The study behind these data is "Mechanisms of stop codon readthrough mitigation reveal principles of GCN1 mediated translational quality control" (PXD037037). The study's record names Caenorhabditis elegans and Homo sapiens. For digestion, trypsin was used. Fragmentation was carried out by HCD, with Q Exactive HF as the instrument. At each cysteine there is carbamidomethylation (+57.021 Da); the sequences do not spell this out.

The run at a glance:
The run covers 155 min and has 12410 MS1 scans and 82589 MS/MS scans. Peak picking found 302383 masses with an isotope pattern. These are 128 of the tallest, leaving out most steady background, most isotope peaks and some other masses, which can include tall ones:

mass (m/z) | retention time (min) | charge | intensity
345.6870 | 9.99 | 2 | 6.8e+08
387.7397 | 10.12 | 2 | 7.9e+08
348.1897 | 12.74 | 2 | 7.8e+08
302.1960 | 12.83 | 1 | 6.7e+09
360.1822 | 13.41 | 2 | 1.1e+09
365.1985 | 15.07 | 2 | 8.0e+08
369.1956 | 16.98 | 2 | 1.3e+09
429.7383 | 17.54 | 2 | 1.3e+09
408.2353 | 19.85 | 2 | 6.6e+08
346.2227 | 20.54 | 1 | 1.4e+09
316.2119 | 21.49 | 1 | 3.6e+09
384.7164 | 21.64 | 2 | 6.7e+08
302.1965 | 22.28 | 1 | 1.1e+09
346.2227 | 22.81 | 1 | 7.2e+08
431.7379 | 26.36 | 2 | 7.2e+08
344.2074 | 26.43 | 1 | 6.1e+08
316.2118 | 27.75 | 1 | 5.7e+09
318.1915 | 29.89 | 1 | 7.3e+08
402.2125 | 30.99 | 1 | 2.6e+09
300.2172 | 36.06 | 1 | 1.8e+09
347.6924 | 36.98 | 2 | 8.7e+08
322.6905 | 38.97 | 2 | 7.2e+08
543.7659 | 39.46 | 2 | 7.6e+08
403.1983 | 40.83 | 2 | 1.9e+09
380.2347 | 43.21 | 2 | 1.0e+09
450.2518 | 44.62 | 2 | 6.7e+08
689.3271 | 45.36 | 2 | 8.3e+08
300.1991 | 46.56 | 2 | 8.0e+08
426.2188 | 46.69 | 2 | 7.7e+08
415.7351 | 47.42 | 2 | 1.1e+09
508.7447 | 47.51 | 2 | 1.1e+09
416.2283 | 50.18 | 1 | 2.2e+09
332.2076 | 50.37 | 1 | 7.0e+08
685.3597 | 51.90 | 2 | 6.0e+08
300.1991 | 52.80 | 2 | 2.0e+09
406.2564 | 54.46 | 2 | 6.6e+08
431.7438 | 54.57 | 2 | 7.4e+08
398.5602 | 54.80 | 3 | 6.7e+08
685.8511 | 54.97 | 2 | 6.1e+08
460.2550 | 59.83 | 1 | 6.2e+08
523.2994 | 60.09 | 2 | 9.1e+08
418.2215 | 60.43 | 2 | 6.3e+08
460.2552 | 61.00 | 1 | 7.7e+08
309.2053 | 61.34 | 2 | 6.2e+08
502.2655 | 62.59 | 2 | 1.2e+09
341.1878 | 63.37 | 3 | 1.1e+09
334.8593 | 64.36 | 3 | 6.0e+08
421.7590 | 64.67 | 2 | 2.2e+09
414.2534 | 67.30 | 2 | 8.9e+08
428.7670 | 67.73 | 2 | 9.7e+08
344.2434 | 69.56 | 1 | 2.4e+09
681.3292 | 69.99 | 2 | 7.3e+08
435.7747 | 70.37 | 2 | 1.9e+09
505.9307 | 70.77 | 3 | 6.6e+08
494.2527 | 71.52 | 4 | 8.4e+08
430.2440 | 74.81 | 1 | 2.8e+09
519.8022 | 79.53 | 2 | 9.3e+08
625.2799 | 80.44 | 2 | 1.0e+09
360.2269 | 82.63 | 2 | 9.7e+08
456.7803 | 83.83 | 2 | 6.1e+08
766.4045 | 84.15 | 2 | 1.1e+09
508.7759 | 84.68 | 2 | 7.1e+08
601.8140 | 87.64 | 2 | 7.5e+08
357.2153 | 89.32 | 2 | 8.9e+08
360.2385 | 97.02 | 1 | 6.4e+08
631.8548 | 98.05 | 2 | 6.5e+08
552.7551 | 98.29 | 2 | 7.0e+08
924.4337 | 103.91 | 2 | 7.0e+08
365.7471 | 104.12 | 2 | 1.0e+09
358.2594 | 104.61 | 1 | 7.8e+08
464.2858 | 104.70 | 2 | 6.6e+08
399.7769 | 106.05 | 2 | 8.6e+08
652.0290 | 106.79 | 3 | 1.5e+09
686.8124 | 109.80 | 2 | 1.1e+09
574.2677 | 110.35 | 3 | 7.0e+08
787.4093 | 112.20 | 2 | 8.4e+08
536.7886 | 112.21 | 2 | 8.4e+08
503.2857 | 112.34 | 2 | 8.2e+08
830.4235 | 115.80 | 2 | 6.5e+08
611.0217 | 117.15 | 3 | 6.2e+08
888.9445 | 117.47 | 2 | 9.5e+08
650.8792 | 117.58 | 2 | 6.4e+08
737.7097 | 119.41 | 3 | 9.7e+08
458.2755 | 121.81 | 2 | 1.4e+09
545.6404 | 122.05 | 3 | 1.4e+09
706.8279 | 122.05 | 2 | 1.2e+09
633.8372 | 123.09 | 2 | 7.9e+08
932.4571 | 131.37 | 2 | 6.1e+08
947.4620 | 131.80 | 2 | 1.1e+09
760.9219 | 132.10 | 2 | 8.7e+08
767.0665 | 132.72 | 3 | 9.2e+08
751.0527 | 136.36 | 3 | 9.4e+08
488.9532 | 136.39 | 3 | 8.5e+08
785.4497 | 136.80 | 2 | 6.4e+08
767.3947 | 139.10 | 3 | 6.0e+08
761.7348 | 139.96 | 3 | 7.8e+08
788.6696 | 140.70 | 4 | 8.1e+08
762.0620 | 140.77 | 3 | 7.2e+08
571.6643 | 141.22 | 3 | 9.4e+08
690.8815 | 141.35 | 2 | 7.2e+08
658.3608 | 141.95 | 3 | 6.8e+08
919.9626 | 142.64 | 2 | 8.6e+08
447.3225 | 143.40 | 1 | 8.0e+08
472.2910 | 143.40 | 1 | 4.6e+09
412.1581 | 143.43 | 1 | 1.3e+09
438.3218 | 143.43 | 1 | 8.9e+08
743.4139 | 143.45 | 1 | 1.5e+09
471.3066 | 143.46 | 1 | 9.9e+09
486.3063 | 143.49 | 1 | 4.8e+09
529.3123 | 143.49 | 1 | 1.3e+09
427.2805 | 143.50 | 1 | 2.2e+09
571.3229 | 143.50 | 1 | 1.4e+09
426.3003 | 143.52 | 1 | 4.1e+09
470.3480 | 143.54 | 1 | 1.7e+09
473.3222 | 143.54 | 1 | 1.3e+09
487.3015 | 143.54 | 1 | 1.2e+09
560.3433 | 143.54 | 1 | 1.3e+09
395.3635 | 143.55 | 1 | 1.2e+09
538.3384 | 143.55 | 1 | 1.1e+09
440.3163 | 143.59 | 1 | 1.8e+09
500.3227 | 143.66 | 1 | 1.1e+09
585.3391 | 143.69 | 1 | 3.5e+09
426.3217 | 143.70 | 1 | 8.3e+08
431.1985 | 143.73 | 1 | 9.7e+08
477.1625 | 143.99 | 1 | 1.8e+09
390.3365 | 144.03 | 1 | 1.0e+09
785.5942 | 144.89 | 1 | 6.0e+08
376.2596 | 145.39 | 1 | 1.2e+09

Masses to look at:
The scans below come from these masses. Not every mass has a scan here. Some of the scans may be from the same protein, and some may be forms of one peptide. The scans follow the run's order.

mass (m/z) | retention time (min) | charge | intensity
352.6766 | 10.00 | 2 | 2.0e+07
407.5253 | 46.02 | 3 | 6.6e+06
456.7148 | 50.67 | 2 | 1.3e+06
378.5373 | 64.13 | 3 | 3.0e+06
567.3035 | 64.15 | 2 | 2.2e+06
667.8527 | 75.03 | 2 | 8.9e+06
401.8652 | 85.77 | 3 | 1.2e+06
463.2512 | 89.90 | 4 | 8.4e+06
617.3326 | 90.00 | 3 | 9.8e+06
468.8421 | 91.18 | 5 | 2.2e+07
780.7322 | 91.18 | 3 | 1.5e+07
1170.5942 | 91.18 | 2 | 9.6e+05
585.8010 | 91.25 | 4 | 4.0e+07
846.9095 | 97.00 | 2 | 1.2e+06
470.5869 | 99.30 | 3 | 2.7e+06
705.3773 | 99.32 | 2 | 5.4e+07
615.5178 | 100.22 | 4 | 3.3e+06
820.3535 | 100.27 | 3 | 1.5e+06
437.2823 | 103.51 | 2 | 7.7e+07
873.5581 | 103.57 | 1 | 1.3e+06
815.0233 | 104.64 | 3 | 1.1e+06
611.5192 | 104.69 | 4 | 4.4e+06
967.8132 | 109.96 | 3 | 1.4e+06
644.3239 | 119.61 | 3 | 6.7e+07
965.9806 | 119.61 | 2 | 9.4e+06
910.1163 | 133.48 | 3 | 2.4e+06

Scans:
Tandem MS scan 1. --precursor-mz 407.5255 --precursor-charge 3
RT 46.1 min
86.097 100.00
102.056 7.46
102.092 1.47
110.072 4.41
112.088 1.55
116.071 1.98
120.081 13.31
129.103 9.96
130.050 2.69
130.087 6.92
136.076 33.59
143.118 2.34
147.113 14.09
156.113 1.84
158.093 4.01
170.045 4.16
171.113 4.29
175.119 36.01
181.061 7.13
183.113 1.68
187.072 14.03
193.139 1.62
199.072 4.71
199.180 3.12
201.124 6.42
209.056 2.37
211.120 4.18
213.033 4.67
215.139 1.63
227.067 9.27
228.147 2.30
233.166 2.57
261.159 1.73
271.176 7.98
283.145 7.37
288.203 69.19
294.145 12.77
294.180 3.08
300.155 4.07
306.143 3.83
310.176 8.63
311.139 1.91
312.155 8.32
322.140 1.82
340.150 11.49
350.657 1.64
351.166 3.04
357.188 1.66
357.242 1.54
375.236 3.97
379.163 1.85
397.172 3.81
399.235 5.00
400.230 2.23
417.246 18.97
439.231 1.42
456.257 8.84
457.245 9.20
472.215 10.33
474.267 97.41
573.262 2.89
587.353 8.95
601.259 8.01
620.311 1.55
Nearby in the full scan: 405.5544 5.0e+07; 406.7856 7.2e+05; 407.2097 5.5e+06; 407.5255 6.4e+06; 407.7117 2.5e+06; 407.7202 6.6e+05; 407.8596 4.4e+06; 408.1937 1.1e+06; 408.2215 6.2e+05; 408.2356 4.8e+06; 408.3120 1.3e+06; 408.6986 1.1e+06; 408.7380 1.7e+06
ID: AREDEYFYK - secure, 98%
Protein: ATPase inhibitor mai-2, mitochondrial (mai-2, O44441)
Fragment ions: imm Y 136.076, y1+ 147.113, imm F 120.081, b4+ 472.215, y1-H2O+ 129.103, y3+ 457.245, y2+ 310.176, b5+ 601.259, imm E 102.056, y1-NH3+ 130.087, b2-NH3+ 211.120, a5+ 573.262, b2+ 228.147, b3+ 357.188, imm R-NH3 112.088, y4+ 620.311, y3-H2O+ 439.231

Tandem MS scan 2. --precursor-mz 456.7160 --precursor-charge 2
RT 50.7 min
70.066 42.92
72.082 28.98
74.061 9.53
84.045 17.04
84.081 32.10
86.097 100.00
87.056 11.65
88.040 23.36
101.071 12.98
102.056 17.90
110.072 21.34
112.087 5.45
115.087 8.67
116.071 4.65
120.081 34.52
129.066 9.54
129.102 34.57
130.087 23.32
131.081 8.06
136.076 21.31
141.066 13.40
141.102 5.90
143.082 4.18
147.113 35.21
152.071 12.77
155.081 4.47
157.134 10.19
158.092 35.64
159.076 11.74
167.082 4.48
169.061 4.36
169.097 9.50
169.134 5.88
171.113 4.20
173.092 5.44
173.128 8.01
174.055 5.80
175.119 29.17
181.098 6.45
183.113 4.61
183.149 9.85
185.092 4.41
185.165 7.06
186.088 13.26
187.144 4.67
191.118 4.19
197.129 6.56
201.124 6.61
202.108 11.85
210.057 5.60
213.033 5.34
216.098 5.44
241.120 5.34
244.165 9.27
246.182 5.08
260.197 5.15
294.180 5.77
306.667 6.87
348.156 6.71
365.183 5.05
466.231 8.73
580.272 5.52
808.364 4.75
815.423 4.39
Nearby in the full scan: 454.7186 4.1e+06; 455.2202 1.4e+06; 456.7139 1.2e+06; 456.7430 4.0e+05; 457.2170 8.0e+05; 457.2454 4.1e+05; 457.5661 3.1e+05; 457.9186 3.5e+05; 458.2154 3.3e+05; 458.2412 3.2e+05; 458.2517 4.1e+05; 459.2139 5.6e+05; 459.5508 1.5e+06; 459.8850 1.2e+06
ID: NAFNTW[Dioxidation]K - probable, 90%
Protein: Probable methylmalonate-semialdehyde/malonate-semialdehyde dehydrogenase [acylating], mitochondrial (alh-8, P52713)
Fragment ions: a2+ 158.092, y1+ 147.113, y1-H2O+ 129.102, imm F 120.081, imm K-NH3 84.081, y1-NH3+ 130.087, b2+ 186.088, a1+ 87.056, imm T 74.061, y3+ 466.231, y2-NH3+ 348.156, y4+ 580.272, y2+ 365.183, b2-NH3+ 169.061

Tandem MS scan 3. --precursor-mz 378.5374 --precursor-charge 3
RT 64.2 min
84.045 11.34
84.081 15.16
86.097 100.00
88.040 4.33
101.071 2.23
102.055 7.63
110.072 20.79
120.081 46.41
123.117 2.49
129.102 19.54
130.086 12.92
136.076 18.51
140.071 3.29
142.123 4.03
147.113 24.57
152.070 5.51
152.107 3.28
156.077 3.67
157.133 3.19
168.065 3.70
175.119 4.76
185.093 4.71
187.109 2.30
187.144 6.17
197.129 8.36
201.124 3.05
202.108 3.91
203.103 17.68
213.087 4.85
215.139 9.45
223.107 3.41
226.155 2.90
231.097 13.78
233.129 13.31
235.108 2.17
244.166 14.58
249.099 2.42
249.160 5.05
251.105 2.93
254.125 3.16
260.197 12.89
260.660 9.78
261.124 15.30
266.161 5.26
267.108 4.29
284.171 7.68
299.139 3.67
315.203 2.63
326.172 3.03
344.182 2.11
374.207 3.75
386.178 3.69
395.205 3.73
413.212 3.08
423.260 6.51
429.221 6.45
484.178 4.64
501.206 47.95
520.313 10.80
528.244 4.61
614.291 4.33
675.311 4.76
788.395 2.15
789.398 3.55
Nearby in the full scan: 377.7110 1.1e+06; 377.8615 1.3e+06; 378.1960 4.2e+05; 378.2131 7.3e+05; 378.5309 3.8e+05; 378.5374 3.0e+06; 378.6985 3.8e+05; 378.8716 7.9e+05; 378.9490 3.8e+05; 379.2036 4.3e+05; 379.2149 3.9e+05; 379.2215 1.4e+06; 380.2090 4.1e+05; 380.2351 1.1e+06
ID: NRDDLPYLK - secure, 99%
Protein: 6-phosphofructo-2-kinase domain-containing protein (pfkb-1.1, Q9N590)
Fragment ions: imm L/I 86.097, b4+ 501.206, y1+ 147.113, y1-H2O+ 129.102, imm Y 136.076, internal PY 261.124, imm K-NH3 84.081, internal PY-CO 233.129, y1-NH3+ 130.086, y2+ 260.197, y4+ 520.313, y4++ 260.660, y3+ 423.260, b4-NH3+ 484.178, b5+ 614.291, imm D 88.040, internal LPY 374.207, b3+ 386.178, b2-NH3+ 254.125, internal DLP 326.172, b4++ 251.105
Likely also present: LTELFDEHK/3 at m/z 377.86, with b2+ 215.139, y2+ 284.171, b3+ 344.182, y3+ 413.212, y4+ 528.244, y5+ 675.311, y6+ 788.395

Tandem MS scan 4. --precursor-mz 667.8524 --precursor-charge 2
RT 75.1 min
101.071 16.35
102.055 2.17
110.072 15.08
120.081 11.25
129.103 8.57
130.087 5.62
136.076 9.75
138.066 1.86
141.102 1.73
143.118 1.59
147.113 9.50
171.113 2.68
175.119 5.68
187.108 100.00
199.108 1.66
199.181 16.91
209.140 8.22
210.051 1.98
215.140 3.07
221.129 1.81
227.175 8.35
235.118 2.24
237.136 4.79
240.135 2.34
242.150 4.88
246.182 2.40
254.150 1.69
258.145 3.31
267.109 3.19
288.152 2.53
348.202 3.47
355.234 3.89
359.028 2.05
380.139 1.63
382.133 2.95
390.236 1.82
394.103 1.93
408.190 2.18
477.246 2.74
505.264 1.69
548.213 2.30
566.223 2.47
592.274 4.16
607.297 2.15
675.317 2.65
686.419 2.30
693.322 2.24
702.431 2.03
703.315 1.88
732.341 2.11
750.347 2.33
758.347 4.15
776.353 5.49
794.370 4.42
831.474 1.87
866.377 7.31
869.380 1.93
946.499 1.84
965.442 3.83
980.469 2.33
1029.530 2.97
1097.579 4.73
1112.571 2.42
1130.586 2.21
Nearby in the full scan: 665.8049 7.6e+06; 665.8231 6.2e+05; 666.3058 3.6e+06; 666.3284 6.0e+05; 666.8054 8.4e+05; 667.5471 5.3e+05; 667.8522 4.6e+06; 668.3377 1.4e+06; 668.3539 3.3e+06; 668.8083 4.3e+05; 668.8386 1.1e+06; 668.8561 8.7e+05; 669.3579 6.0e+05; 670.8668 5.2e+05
ID: ILQPIHEDTTPA - secure, 99%
Protein: K Homology domain-containing protein (CELE_E02D9.1, Q8MXD9)
Fragment ions: y2+ 187.108, a2+ 199.181, imm Q 101.071, imm H 110.072, b2+ 227.175, internal LQ 242.150, internal PIHED 592.274, b3+ 355.234, internal PIH 348.202, internal HE 267.109, b9-H2O+ 1029.530, internal HED 382.133, internal PIHE 477.246, internal TP-CO 171.113, y3+ 288.152, y9+ 980.469, internal PIHEDT 693.322, b10-H2O+ 1130.586, imm E 102.055, b6+ 702.431, b7+ 831.474, b8+ 946.499, internal TP 199.108

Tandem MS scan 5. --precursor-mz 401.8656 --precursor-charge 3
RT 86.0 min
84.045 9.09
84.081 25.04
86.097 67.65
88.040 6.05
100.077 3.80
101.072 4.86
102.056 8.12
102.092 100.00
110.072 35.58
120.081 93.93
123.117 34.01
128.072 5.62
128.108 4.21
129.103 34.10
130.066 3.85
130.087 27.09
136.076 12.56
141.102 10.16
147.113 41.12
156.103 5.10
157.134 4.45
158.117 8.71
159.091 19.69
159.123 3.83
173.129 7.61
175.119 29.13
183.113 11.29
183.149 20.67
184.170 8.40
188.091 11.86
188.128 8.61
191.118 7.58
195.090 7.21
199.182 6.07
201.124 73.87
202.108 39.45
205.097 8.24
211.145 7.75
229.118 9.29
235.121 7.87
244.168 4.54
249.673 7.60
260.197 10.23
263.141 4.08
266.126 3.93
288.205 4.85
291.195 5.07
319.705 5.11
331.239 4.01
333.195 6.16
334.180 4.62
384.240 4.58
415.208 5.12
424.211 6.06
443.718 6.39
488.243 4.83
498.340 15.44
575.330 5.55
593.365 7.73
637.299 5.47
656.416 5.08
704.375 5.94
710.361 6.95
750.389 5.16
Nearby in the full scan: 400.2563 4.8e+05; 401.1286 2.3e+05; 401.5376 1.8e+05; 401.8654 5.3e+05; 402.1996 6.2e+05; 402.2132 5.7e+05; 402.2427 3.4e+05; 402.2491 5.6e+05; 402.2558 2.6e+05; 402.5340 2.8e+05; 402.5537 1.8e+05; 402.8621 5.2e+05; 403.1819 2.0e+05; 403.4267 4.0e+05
ID: DLAGHTEFWK - secure, 98%
Protein: 6-phosphofructo-2-kinase domain-containing protein (pfkb-1.1, Q9N590)
Fragment ions: imm F 120.081, a2+ 201.124, imm L/I 86.097, y1+ 147.113, imm H 110.072, y1-H2O+ 129.103, y1-NH3+ 130.087, imm K-NH3 84.081, imm W 159.091, b2+ 229.118, imm E-H2O 84.045, imm E 102.056, internal GH 195.090, y5+ 710.361, y7-H2O++ 443.718, y2+ 333.195, y6++ 424.211, a1+ 88.040, y6-H2O++ 415.208, y8++ 488.243, internal AGH 266.126

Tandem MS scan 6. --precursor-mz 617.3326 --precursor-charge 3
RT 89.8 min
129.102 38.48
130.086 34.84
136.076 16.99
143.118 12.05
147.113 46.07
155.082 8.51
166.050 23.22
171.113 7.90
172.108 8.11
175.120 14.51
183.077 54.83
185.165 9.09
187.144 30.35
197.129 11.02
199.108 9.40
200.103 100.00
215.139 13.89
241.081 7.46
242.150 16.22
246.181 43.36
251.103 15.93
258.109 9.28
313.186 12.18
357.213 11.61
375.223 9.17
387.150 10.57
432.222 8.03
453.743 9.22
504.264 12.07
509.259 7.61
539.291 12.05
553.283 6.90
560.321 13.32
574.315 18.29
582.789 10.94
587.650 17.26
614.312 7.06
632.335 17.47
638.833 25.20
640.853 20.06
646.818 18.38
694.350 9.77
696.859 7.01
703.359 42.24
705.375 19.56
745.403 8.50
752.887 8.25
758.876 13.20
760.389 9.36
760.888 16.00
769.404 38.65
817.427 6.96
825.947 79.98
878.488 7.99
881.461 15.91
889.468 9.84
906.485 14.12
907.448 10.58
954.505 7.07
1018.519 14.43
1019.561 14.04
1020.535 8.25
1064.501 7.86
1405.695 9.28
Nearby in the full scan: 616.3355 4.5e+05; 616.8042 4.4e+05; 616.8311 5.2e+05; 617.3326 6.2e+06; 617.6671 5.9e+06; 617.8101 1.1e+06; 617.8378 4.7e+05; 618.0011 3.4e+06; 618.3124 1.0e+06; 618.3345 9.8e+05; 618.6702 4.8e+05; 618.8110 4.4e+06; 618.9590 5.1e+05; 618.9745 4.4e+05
ID: AQLQELREHIQEEVK - secure, 99%
Protein: ATPase inhibitor mai-2, mitochondrial (mai-2, O44441)
Fragment ions: b2+ 200.103, y13++ 825.947, b2-NH3+ 183.077, y1+ 147.113, y2+ 246.181, y12++ 769.404, y1-H2O+ 129.102, y1-NH3+ 130.086, y10++ 640.853, y11++ 705.375, y5+ 632.335, internal QL 242.150, y12-NH3++ 760.888, y14-NH3++ 881.461, b3+ 313.186, y4+ 504.264, y3-H2O+ 357.213, internal QEE 387.150, y12-H2O++ 760.389, internal QE 258.109, y3+ 375.223, y6+ 745.403, a2+ 172.108, y5-H2O+ 614.312, y11-NH3++ 696.859, y13-NH3++ 817.427, b9++ 553.283

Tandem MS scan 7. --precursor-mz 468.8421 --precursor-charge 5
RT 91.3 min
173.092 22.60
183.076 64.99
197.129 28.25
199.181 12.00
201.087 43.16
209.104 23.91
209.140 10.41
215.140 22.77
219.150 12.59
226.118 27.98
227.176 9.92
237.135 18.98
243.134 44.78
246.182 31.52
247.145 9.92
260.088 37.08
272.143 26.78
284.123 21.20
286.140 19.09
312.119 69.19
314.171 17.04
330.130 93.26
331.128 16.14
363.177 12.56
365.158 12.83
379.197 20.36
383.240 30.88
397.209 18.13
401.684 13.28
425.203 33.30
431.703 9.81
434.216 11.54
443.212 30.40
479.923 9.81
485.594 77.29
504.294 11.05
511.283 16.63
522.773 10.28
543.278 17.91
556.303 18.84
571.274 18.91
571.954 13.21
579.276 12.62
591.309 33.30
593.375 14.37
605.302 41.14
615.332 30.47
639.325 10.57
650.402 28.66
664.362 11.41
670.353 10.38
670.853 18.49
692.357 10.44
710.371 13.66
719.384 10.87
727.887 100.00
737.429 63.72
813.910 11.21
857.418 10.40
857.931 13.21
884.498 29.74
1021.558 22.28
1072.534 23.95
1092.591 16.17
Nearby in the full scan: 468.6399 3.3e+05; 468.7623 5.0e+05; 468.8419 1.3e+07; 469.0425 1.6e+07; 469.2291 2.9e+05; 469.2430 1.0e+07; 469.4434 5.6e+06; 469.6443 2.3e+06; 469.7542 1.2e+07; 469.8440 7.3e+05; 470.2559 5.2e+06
ID: EAELLASGDPQHAHFSGPLHVK - secure, 99%
Protein: K Homology domain-containing protein (CELE_E02D9.1, Q8MXD9)
Fragment ions: y13++ 727.887, b3+ 330.130, y13+++ 485.594, b3-H2O+ 312.119, b2-H2O+ 183.076, y7+ 737.429, internal EL 243.134, b2+ 201.087, internal SGD 260.088, b4-H2O+ 425.203, y2+ 246.182, y3+ 383.240, y11++ 615.332, b4+ 443.212, y8+ 884.498, y6+ 650.402, internal PQ 226.118, internal HA 209.104, internal EL-CO 215.140, a2+ 173.092, y9+ 1021.558, internal HV 237.135, internal PQHAH 571.274, b5+ 556.303, y12-NH3++ 670.853, internal AEL 314.171, y9++ 511.283, y10+ 1092.591, internal ASGD 331.128, y5+ 593.375, y16+++ 571.954, internal PQH 363.177, internal LL-CO 199.181, internal PQHA 434.216, y15++ 813.910, y13-NH3++ 719.384, internal HV-CO 209.140, y16++ 857.418, y12-H2O++ 670.353, internal LL 227.176

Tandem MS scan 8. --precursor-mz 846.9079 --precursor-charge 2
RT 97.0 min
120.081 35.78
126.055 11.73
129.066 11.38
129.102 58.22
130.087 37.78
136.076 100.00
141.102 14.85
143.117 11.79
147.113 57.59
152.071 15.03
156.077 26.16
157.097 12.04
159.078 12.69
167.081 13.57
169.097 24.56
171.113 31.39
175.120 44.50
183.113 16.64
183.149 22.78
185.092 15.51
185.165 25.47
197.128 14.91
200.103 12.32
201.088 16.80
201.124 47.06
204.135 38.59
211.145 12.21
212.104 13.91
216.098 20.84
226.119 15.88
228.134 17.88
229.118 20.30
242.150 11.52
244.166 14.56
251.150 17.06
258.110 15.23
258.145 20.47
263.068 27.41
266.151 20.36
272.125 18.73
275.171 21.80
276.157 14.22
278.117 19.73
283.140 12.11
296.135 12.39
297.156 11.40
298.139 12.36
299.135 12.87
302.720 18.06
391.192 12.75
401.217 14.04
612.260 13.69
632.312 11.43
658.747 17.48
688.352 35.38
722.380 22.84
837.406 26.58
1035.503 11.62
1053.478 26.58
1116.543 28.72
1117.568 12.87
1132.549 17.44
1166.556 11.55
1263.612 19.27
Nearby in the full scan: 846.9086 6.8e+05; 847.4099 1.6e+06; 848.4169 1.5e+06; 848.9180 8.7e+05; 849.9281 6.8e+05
ID: LGGDSPLSEN[Deamidated]GLNYAGK - secure, 98%
Protein: 6-phosphofructo-2-kinase domain-containing protein (pfkb-1.1, Q9N590)
Fragment ions: imm Y 136.076, y1-H2O+ 129.102, y1+ 147.113, y2+ 204.135, y1-NH3+ 130.087, b2+ 171.113, y8+ 837.406, y10+ 1053.478, y7+ 722.380, y3+ 275.171, y3-NH3+ 258.145, y12+ 1263.612, b3+ 228.134, a2+ 143.117, y11+ 1166.556, y12++ 632.312

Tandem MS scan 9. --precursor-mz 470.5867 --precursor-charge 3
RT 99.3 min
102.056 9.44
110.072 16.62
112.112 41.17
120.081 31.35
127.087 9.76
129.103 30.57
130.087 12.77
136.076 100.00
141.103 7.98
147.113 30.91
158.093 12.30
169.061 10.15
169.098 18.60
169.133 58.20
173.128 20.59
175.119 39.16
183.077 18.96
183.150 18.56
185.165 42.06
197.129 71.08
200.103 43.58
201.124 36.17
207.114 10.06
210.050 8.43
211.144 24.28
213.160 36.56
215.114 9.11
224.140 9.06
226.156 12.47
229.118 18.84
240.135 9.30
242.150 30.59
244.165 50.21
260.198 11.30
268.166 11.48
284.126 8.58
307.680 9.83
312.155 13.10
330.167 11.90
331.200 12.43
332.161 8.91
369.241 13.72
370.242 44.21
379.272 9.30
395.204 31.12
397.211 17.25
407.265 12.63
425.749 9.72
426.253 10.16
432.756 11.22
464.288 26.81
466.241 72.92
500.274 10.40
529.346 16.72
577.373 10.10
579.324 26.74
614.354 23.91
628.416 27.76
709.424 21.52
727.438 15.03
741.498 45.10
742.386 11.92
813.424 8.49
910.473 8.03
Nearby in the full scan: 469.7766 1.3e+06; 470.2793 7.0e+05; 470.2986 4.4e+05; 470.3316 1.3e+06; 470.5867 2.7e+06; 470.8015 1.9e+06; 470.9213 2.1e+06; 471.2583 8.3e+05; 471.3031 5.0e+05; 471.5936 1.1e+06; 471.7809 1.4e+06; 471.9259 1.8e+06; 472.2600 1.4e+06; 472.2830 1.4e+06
ID: VETVAPAYIAYGR - secure, 99%
Protein: K Homology domain-containing protein (CELE_E02D9.1, Q8MXD9)
Fragment ions: imm Y 136.076, y4+ 466.241, y1+ 175.119, a2+ 201.124, y3+ 395.204, y5+ 579.324, b2+ 229.118, b3-H2O+ 312.155, y1-NH3+ 158.093, y6+ 742.386, b3+ 330.167, internal VAP 268.166, b5+ 500.274, imm E 102.056, internal APA 240.135, y2-NH3+ 215.114, internal PAY 332.161, y7+ 813.424, y8+ 910.473

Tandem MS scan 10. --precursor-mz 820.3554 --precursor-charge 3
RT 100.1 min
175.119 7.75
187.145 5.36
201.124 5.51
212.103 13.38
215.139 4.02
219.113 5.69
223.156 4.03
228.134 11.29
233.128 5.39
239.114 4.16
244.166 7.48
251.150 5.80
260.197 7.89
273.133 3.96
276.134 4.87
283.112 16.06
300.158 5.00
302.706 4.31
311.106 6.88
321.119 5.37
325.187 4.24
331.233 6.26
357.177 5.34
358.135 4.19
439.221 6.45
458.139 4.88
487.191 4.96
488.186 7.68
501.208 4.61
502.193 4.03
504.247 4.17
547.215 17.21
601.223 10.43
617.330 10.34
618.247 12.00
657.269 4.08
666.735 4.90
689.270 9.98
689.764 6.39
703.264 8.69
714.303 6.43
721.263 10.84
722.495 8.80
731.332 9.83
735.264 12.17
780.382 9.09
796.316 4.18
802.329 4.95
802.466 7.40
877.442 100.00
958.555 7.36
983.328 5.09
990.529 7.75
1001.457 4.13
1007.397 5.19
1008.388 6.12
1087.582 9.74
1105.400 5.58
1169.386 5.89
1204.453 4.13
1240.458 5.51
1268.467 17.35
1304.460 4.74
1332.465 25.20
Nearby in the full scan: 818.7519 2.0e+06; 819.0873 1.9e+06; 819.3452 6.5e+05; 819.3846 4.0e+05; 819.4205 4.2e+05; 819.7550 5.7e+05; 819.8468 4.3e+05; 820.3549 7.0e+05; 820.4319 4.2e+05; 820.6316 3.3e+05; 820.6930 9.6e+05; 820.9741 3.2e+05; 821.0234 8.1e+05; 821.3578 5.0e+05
ID: M[Oxidation]YM[Oxidation]SEHGDWYHIPYGNDAIK - secure, 99%
Protein: protein-disulfide reductase (C32D5.8, Q65ZJ7)
Fragment ions: y8+ 877.442, b10+ 1332.465, b10-CH4SO+ 1268.467, internal PYGND 547.215, a2+ 283.112, b11++ 735.264, internal PYGNDA 618.247, y6+ 617.330, y7+ 780.382, y2+ 260.197, y9+ 990.529, b2+ 311.106, y8++ 439.221, y3+ 331.233, b9+ 1169.386, internal HI 251.150, b9-CH4SO+ 1105.400, b16++ 1007.397, b8+ 983.328, y6-H2O++ 300.158, b10++ 666.735, b3+ 458.139, internal GNDA 358.135, y17++ 1001.457, internal HI-CO 223.156

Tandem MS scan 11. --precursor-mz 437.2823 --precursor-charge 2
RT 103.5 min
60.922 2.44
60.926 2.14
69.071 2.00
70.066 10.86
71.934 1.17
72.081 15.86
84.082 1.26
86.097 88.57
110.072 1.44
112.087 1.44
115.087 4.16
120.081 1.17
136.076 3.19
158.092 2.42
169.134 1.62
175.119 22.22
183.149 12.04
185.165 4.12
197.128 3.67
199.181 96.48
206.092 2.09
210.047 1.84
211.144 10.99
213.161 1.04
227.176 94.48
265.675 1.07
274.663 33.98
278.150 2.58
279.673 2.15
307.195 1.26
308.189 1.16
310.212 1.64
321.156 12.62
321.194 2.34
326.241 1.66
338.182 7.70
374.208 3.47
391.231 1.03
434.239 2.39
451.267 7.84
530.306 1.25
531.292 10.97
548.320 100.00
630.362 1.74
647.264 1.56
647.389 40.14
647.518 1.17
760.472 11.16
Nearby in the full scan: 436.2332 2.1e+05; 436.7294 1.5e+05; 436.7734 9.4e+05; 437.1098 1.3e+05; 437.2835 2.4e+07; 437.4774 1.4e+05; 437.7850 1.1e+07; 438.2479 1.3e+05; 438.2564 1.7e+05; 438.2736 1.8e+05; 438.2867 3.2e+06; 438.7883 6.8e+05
ID: ILVPIYR - probable, 95%
Protein: K Homology domain-containing protein (CELE_E02D9.1, Q8MXD9)
Fragment ions: y4+ 548.320, a2+ 199.181, b2+ 227.176, imm L/I 86.097, y5+ 647.389, y4++ 274.663, y1+ 175.119, imm V 72.081, y2-NH3+ 321.156, internal PI-CO 183.149, y6+ 760.472, internal PI 211.144, y4-NH3+ 531.292, imm P 70.066, y3+ 451.267, y2+ 338.182, internal LV-CO 185.165, internal VP 197.128, internal PIY 374.208, imm Y 136.076, y1-NH3+ 158.092, y3-NH3+ 434.239, y5-NH3+ 630.362, b3+ 326.241, internal LVP 310.212, internal VP-CO 169.134, imm R-NH3 112.087, y4-H2O+ 530.306, internal LV 213.161

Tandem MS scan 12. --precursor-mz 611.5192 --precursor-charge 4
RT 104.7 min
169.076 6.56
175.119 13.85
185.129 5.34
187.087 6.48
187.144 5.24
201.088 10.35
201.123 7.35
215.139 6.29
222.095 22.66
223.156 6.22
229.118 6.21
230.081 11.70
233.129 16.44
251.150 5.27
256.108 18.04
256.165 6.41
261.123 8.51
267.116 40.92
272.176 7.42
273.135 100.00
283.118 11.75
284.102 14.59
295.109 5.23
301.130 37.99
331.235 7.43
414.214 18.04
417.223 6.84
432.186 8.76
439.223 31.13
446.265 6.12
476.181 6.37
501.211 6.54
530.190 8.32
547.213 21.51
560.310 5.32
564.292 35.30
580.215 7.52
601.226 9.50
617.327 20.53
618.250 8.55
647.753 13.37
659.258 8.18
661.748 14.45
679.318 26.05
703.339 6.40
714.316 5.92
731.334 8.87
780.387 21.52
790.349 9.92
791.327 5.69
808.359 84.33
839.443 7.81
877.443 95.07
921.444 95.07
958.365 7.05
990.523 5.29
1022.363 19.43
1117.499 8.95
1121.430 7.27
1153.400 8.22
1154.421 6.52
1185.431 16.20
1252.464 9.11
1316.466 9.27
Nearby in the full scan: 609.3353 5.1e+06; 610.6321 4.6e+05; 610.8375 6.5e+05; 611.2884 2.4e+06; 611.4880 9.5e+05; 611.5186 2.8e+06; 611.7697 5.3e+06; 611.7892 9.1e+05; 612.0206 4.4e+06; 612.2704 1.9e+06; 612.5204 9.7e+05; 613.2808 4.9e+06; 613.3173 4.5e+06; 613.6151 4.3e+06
Relative to scan 10, this peptide measures about 16.00 Da lighter. Recurring here: that scan's y3+, y6+, y7+, y8+, y8++ and y9+. Moved by the same mass: scan 10's b2+ to 295.109, b9+ to 1153.400, b10+ to 1316.466.
ID: MYM[Oxidation]SEHGDWYHIPYGNDAIK - probable, 95%; or M[Oxidation]YMSEHGDWYHIPYGNDAIK - outside chance, 5%
Protein: protein-disulfide reductase (C32D5.8, Q65ZJ7)
Fragment ions, assuming the first: y8+ 877.443, a2+ 267.116, y10++ 564.292, y8++ 439.223, y7+ 780.387, internal PYGND 547.213, y6+ 617.327, internal YHI 414.214, b10+ 1316.466, b10-CH4SO+ 1252.464, internal PYGN 432.186, internal PYGNDA 618.250, b9+ 1153.400, y3+ 331.235, y4+ 446.265, y5+ 560.310, y9+ 990.523, b2+ 295.109

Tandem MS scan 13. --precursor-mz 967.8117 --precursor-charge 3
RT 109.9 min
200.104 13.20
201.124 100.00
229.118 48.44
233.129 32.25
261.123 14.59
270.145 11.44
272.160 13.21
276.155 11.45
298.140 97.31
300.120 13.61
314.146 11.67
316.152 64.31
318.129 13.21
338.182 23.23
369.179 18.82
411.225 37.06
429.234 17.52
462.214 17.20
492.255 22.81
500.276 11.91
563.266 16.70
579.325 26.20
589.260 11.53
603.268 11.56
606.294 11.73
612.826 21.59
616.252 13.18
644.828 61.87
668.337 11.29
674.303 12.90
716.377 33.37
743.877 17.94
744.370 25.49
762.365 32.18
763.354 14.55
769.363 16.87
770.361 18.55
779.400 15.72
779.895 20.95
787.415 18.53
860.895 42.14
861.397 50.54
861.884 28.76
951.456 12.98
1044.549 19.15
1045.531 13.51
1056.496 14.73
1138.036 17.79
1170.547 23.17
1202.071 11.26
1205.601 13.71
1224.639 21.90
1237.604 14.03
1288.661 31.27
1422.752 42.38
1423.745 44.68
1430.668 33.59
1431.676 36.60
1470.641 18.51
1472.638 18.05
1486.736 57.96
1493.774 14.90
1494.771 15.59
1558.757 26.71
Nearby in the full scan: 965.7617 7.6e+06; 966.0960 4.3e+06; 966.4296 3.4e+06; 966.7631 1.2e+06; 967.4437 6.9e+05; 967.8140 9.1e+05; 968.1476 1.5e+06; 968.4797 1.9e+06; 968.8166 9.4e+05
ID: DLSLAQNASTNTQAPTPM[Oxidation]GSLAHQIYR - probable, 90%
Protein: Probable 3-hydroxyisobutyrate dehydrogenase, mitochondrial (B0250.5, Q9XTI0)
Fragment ions: a2+ 201.124, b3-H2O+ 298.140, b3+ 316.152, y11++ 644.828, y13+ 1486.736, b2+ 229.118, y13-CH4SO+ isotope 1423.745, y13-CH4SO+ 1422.752, b4-H2O+ 411.225, y5+ 716.377, y11+ 1288.661, y4+ 579.325, y2+ 338.182, y11-CH4SO++ 612.826, y14++ isotope 779.895, y9+ 1044.549, y6+ 787.415, y13++ 743.877, b4+ 429.234, y14++ 779.400, internal SLA 272.160, internal AQ 200.104, b5+ 500.276, internal AQN 314.146, internal APT 270.145

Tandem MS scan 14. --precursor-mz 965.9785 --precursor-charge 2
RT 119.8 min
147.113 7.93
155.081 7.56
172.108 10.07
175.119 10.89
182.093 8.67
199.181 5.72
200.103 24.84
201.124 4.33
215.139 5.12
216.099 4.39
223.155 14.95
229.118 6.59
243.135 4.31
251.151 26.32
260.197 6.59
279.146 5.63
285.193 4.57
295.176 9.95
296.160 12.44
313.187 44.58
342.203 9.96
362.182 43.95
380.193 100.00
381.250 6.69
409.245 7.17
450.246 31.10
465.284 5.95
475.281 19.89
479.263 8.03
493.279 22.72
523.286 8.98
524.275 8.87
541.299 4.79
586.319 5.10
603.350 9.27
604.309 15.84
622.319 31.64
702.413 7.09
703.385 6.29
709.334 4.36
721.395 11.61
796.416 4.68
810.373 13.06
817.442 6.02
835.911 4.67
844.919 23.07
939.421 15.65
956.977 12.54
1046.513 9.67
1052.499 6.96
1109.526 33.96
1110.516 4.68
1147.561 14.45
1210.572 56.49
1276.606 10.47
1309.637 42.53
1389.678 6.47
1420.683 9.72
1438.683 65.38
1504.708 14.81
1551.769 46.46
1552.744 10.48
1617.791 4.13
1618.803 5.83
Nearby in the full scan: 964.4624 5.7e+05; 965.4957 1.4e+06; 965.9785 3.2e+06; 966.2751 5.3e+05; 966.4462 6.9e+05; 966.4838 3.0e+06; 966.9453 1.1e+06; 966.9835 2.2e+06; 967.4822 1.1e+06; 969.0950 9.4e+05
ID: EIHLEVTGLETSGDQFR - secure, 99%
Protein: K Homology domain-containing protein (CELE_E02D9.1, Q8MXD9)
Fragment ions: b3+ 380.193, y13+ 1438.683, y11+ 1210.572, y14+ 1551.769, b3-H2O+ 362.182, y10+ 1109.526, b5+ 622.319, y3+ 450.246, internal IH 251.151, y15++ 844.919, b4+ 493.279, b5-H2O+ 604.309, y8+ 939.421, internal IH-CO 223.155, y7+ 810.373, parent-H2O++ 956.977, b6+ 721.395, y1+ 175.119, internal LEV 342.203, y13-H2O+ 1420.683, internal HLEV 479.263, y9+ 1052.499, internal EV 229.118, b6-H2O+ 703.385, a4+ 465.284, a2+ 215.139, y15-H2O++ 835.911, y6+ 709.334, internal VT 201.124, b2+ 243.135

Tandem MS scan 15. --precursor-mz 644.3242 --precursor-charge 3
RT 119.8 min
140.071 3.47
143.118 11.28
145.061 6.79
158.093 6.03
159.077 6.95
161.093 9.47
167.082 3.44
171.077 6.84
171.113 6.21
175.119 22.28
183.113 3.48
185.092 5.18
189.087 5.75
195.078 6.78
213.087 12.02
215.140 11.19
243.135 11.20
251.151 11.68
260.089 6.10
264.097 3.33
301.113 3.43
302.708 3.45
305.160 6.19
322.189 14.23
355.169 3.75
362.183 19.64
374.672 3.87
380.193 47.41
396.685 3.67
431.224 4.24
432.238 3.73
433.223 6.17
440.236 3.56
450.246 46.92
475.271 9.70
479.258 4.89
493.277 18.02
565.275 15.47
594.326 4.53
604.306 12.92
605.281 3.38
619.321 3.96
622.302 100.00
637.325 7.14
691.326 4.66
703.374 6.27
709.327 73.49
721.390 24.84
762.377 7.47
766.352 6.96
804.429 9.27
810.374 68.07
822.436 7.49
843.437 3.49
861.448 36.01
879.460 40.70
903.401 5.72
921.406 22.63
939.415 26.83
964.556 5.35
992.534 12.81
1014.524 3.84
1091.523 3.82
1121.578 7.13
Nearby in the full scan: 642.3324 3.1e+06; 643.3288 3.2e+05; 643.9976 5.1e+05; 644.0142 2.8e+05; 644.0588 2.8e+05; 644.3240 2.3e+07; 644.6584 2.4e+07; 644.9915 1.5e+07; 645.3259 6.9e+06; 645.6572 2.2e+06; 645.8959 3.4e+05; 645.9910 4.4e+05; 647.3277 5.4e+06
Same neutral mass as scan 14, at another charge and at about the same time. The peaks in common include that scan's b3+, b4+, b6+, y1+, y3+, y6+, y7+ and y8+.
ID: EIHLEVTGLETSGDQFR - secure, 99%
Protein: K Homology domain-containing protein (CELE_E02D9.1, Q8MXD9)
Fragment ions: y5+ 622.302, y6+ 709.327, y7+ 810.374, b3+ 380.193, y3+ 450.246, b8+ 879.460, b8-H2O+ 861.448, y8+ 939.415, b6+ 721.390, y8-H2O+ 921.406, y1+ 175.119, b3-H2O+ 362.183, b4+ 493.277, y4+ 565.275, y2+ 322.189, b5-H2O+ 604.306, b9+ 992.534, internal IH 251.151, internal GL-CO 143.118, b2+ 243.135, a2+ 215.140, b4-H2O+ 475.271, internal TS-CO 161.093, b7-H2O+ 804.429, b7+ 822.436, b10+ 1121.578, internal TG 159.077, internal TS-H2O 171.077, internal SG 145.061, b6-H2O+ 703.374, internal GL 171.113, y2-NH3+ 305.160, y3-NH3+ 433.223, internal SGD 260.089, y1-NH3+ 158.093, internal TS 189.087, internal HLEV 479.258, y6-H2O+ 691.326, b8-H2O++ 431.224, y10-H2O+ 1091.523, y6++ 355.169, y3-H2O+ 432.238, y7-H2O++ 396.685, b8++ 440.236, internal GDQ 301.113

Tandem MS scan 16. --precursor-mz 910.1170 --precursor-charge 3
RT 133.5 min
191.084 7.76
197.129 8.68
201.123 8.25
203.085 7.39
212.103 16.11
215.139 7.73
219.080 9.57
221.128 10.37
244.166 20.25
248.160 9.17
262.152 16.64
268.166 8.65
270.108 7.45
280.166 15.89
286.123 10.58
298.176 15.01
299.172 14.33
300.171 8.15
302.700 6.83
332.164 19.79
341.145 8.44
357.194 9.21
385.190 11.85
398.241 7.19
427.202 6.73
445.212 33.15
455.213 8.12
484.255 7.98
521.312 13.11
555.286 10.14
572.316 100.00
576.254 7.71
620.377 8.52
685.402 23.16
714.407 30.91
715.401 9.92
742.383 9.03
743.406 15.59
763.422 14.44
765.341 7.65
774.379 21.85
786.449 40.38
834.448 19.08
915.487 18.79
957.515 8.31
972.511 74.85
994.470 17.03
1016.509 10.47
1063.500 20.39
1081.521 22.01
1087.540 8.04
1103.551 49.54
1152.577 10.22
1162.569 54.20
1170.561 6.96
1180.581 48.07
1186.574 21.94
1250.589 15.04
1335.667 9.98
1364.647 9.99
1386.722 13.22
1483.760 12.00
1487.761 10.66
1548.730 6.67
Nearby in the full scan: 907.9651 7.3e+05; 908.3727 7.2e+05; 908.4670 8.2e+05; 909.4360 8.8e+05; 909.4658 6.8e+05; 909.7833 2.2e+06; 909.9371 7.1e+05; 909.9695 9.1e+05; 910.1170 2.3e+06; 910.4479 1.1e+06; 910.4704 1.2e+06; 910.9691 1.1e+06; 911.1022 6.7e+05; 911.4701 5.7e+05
ID: GLQVVEHACSVPSLM[Oxidation]MGETLPNVSR picked at isotope +1 - secure, 98%
Protein: Probable methylmalonate-semialdehyde/malonate-semialdehyde dehydrogenase [acylating], mitochondrial (alh-8, P52713)
Fragment ions: y5+ 572.316, y9+ 972.511, b11-H2O+ 1162.569, y10+ 1103.551, b11+ 1180.581, y7+ 786.449, internal PSLM[Oxidation] 445.212, y6+ 685.402, b10+ 1081.521, y14++ 774.379, b10-H2O+ 1063.500, b8+ 834.448, y8+ 915.487, b9+ 994.470, y2+ 262.152, internal PN 212.103, internal PSL-H2O 280.166, y11+ 1250.589, internal PSL 298.176, b3+ 299.172, y14-CH4SO+ 1483.760, y5-NH3+ 555.286, y24++ 1335.667, y14-CH4SO++ 742.383, internal VP 197.129, internal SL 201.123, internal TL 215.139, internal PSLM[Oxidation]M 576.254, b4+ 398.241

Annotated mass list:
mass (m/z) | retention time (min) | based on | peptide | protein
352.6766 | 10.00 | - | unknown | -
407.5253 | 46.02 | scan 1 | AREDEYFYK | mai-2
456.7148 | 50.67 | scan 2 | NAFNTW[Dioxidation]K | alh-8
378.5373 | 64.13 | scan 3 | NRDDLPYLK | pfkb-1.1
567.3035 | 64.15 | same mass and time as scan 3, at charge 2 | NRDDLPYLK | pfkb-1.1
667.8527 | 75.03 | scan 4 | ILQPIHEDTTPA | K Homology domain-containing protein (Q8MXD9)
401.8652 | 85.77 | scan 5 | DLAGHTEFWK | pfkb-1.1
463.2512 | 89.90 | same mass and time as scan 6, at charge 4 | AQLQELREHIQEEVK | mai-2
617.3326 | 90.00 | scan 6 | AQLQELREHIQEEVK | mai-2
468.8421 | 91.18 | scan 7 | EAELLASGDPQHAHFSGPLHVK | K Homology domain-containing protein (Q8MXD9)
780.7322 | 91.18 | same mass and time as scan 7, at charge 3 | EAELLASGDPQHAHFSGPLHVK | K Homology domain-containing protein (Q8MXD9)
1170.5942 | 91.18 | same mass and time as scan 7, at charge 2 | EAELLASGDPQHAHFSGPLHVK | K Homology domain-containing protein (Q8MXD9)
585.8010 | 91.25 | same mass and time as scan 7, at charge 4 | EAELLASGDPQHAHFSGPLHVK | K Homology domain-containing protein (Q8MXD9)
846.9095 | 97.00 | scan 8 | LGGDSPLSEN[Deamidated]GLNYAGK | pfkb-1.1
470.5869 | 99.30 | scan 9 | VETVAPAYIAYGR | K Homology domain-containing protein (Q8MXD9)
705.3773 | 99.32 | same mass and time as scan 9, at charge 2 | VETVAPAYIAYGR | K Homology domain-containing protein (Q8MXD9)
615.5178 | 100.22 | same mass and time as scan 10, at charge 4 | M[Oxidation]YM[Oxidation]SEHGDWYHIPYGNDAIK | C32D5.8
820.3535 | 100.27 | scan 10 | M[Oxidation]YM[Oxidation]SEHGDWYHIPYGNDAIK | C32D5.8
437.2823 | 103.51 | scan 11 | ILVPIYR | K Homology domain-containing protein (Q8MXD9)
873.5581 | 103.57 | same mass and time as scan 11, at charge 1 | ILVPIYR | K Homology domain-containing protein (Q8MXD9)
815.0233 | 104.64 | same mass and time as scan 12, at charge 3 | MYM[Oxidation]SEHGDWYHIPYGNDAIK (site uncertain) | C32D5.8
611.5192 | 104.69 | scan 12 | MYM[Oxidation]SEHGDWYHIPYGNDAIK (site uncertain) | C32D5.8
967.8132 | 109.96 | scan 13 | DLSLAQNASTNTQAPTPM[Oxidation]GSLAHQIYR | B0250.5
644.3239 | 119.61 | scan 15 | EIHLEVTGLETSGDQFR | K Homology domain-containing protein (Q8MXD9)
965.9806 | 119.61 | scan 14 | EIHLEVTGLETSGDQFR | K Homology domain-containing protein (Q8MXD9)
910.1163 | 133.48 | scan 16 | GLQVVEHACSVPSLM[Oxidation]MGETLPNVSR picked at isotope +1 | alh-8

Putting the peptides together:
- Scans 1 and 6: 2 peptides of ATPase inhibitor mai-2, mitochondrial (mai-2, O44441). These scans cover residues 50-58 and 62-76 of its 109 residues.
- Scans 2 and 16: 2 peptides of Probable methylmalonate-semialdehyde/malonate-semialdehyde dehydrogenase [acylating], mitochondrial (alh-8, P52713). These scans cover residues 78-84 and 131-155 of its 523 residues.
- Scans 3, 5 and 8: 3 peptides of 6-phosphofructo-2-kinase domain-containing protein (pfkb-1.1, Q9N590). These scans cover residues 265-281, 313-322 and 406-414 of its 450 residues.
- Scans 4, 7, 9, 11, 14 and 15: 5 peptides of K Homology domain-containing protein (CELE_E02D9.1, Q8MXD9). These scans cover residues 81-97, 133-139, 182-216 and 227-238 of its 315 residues.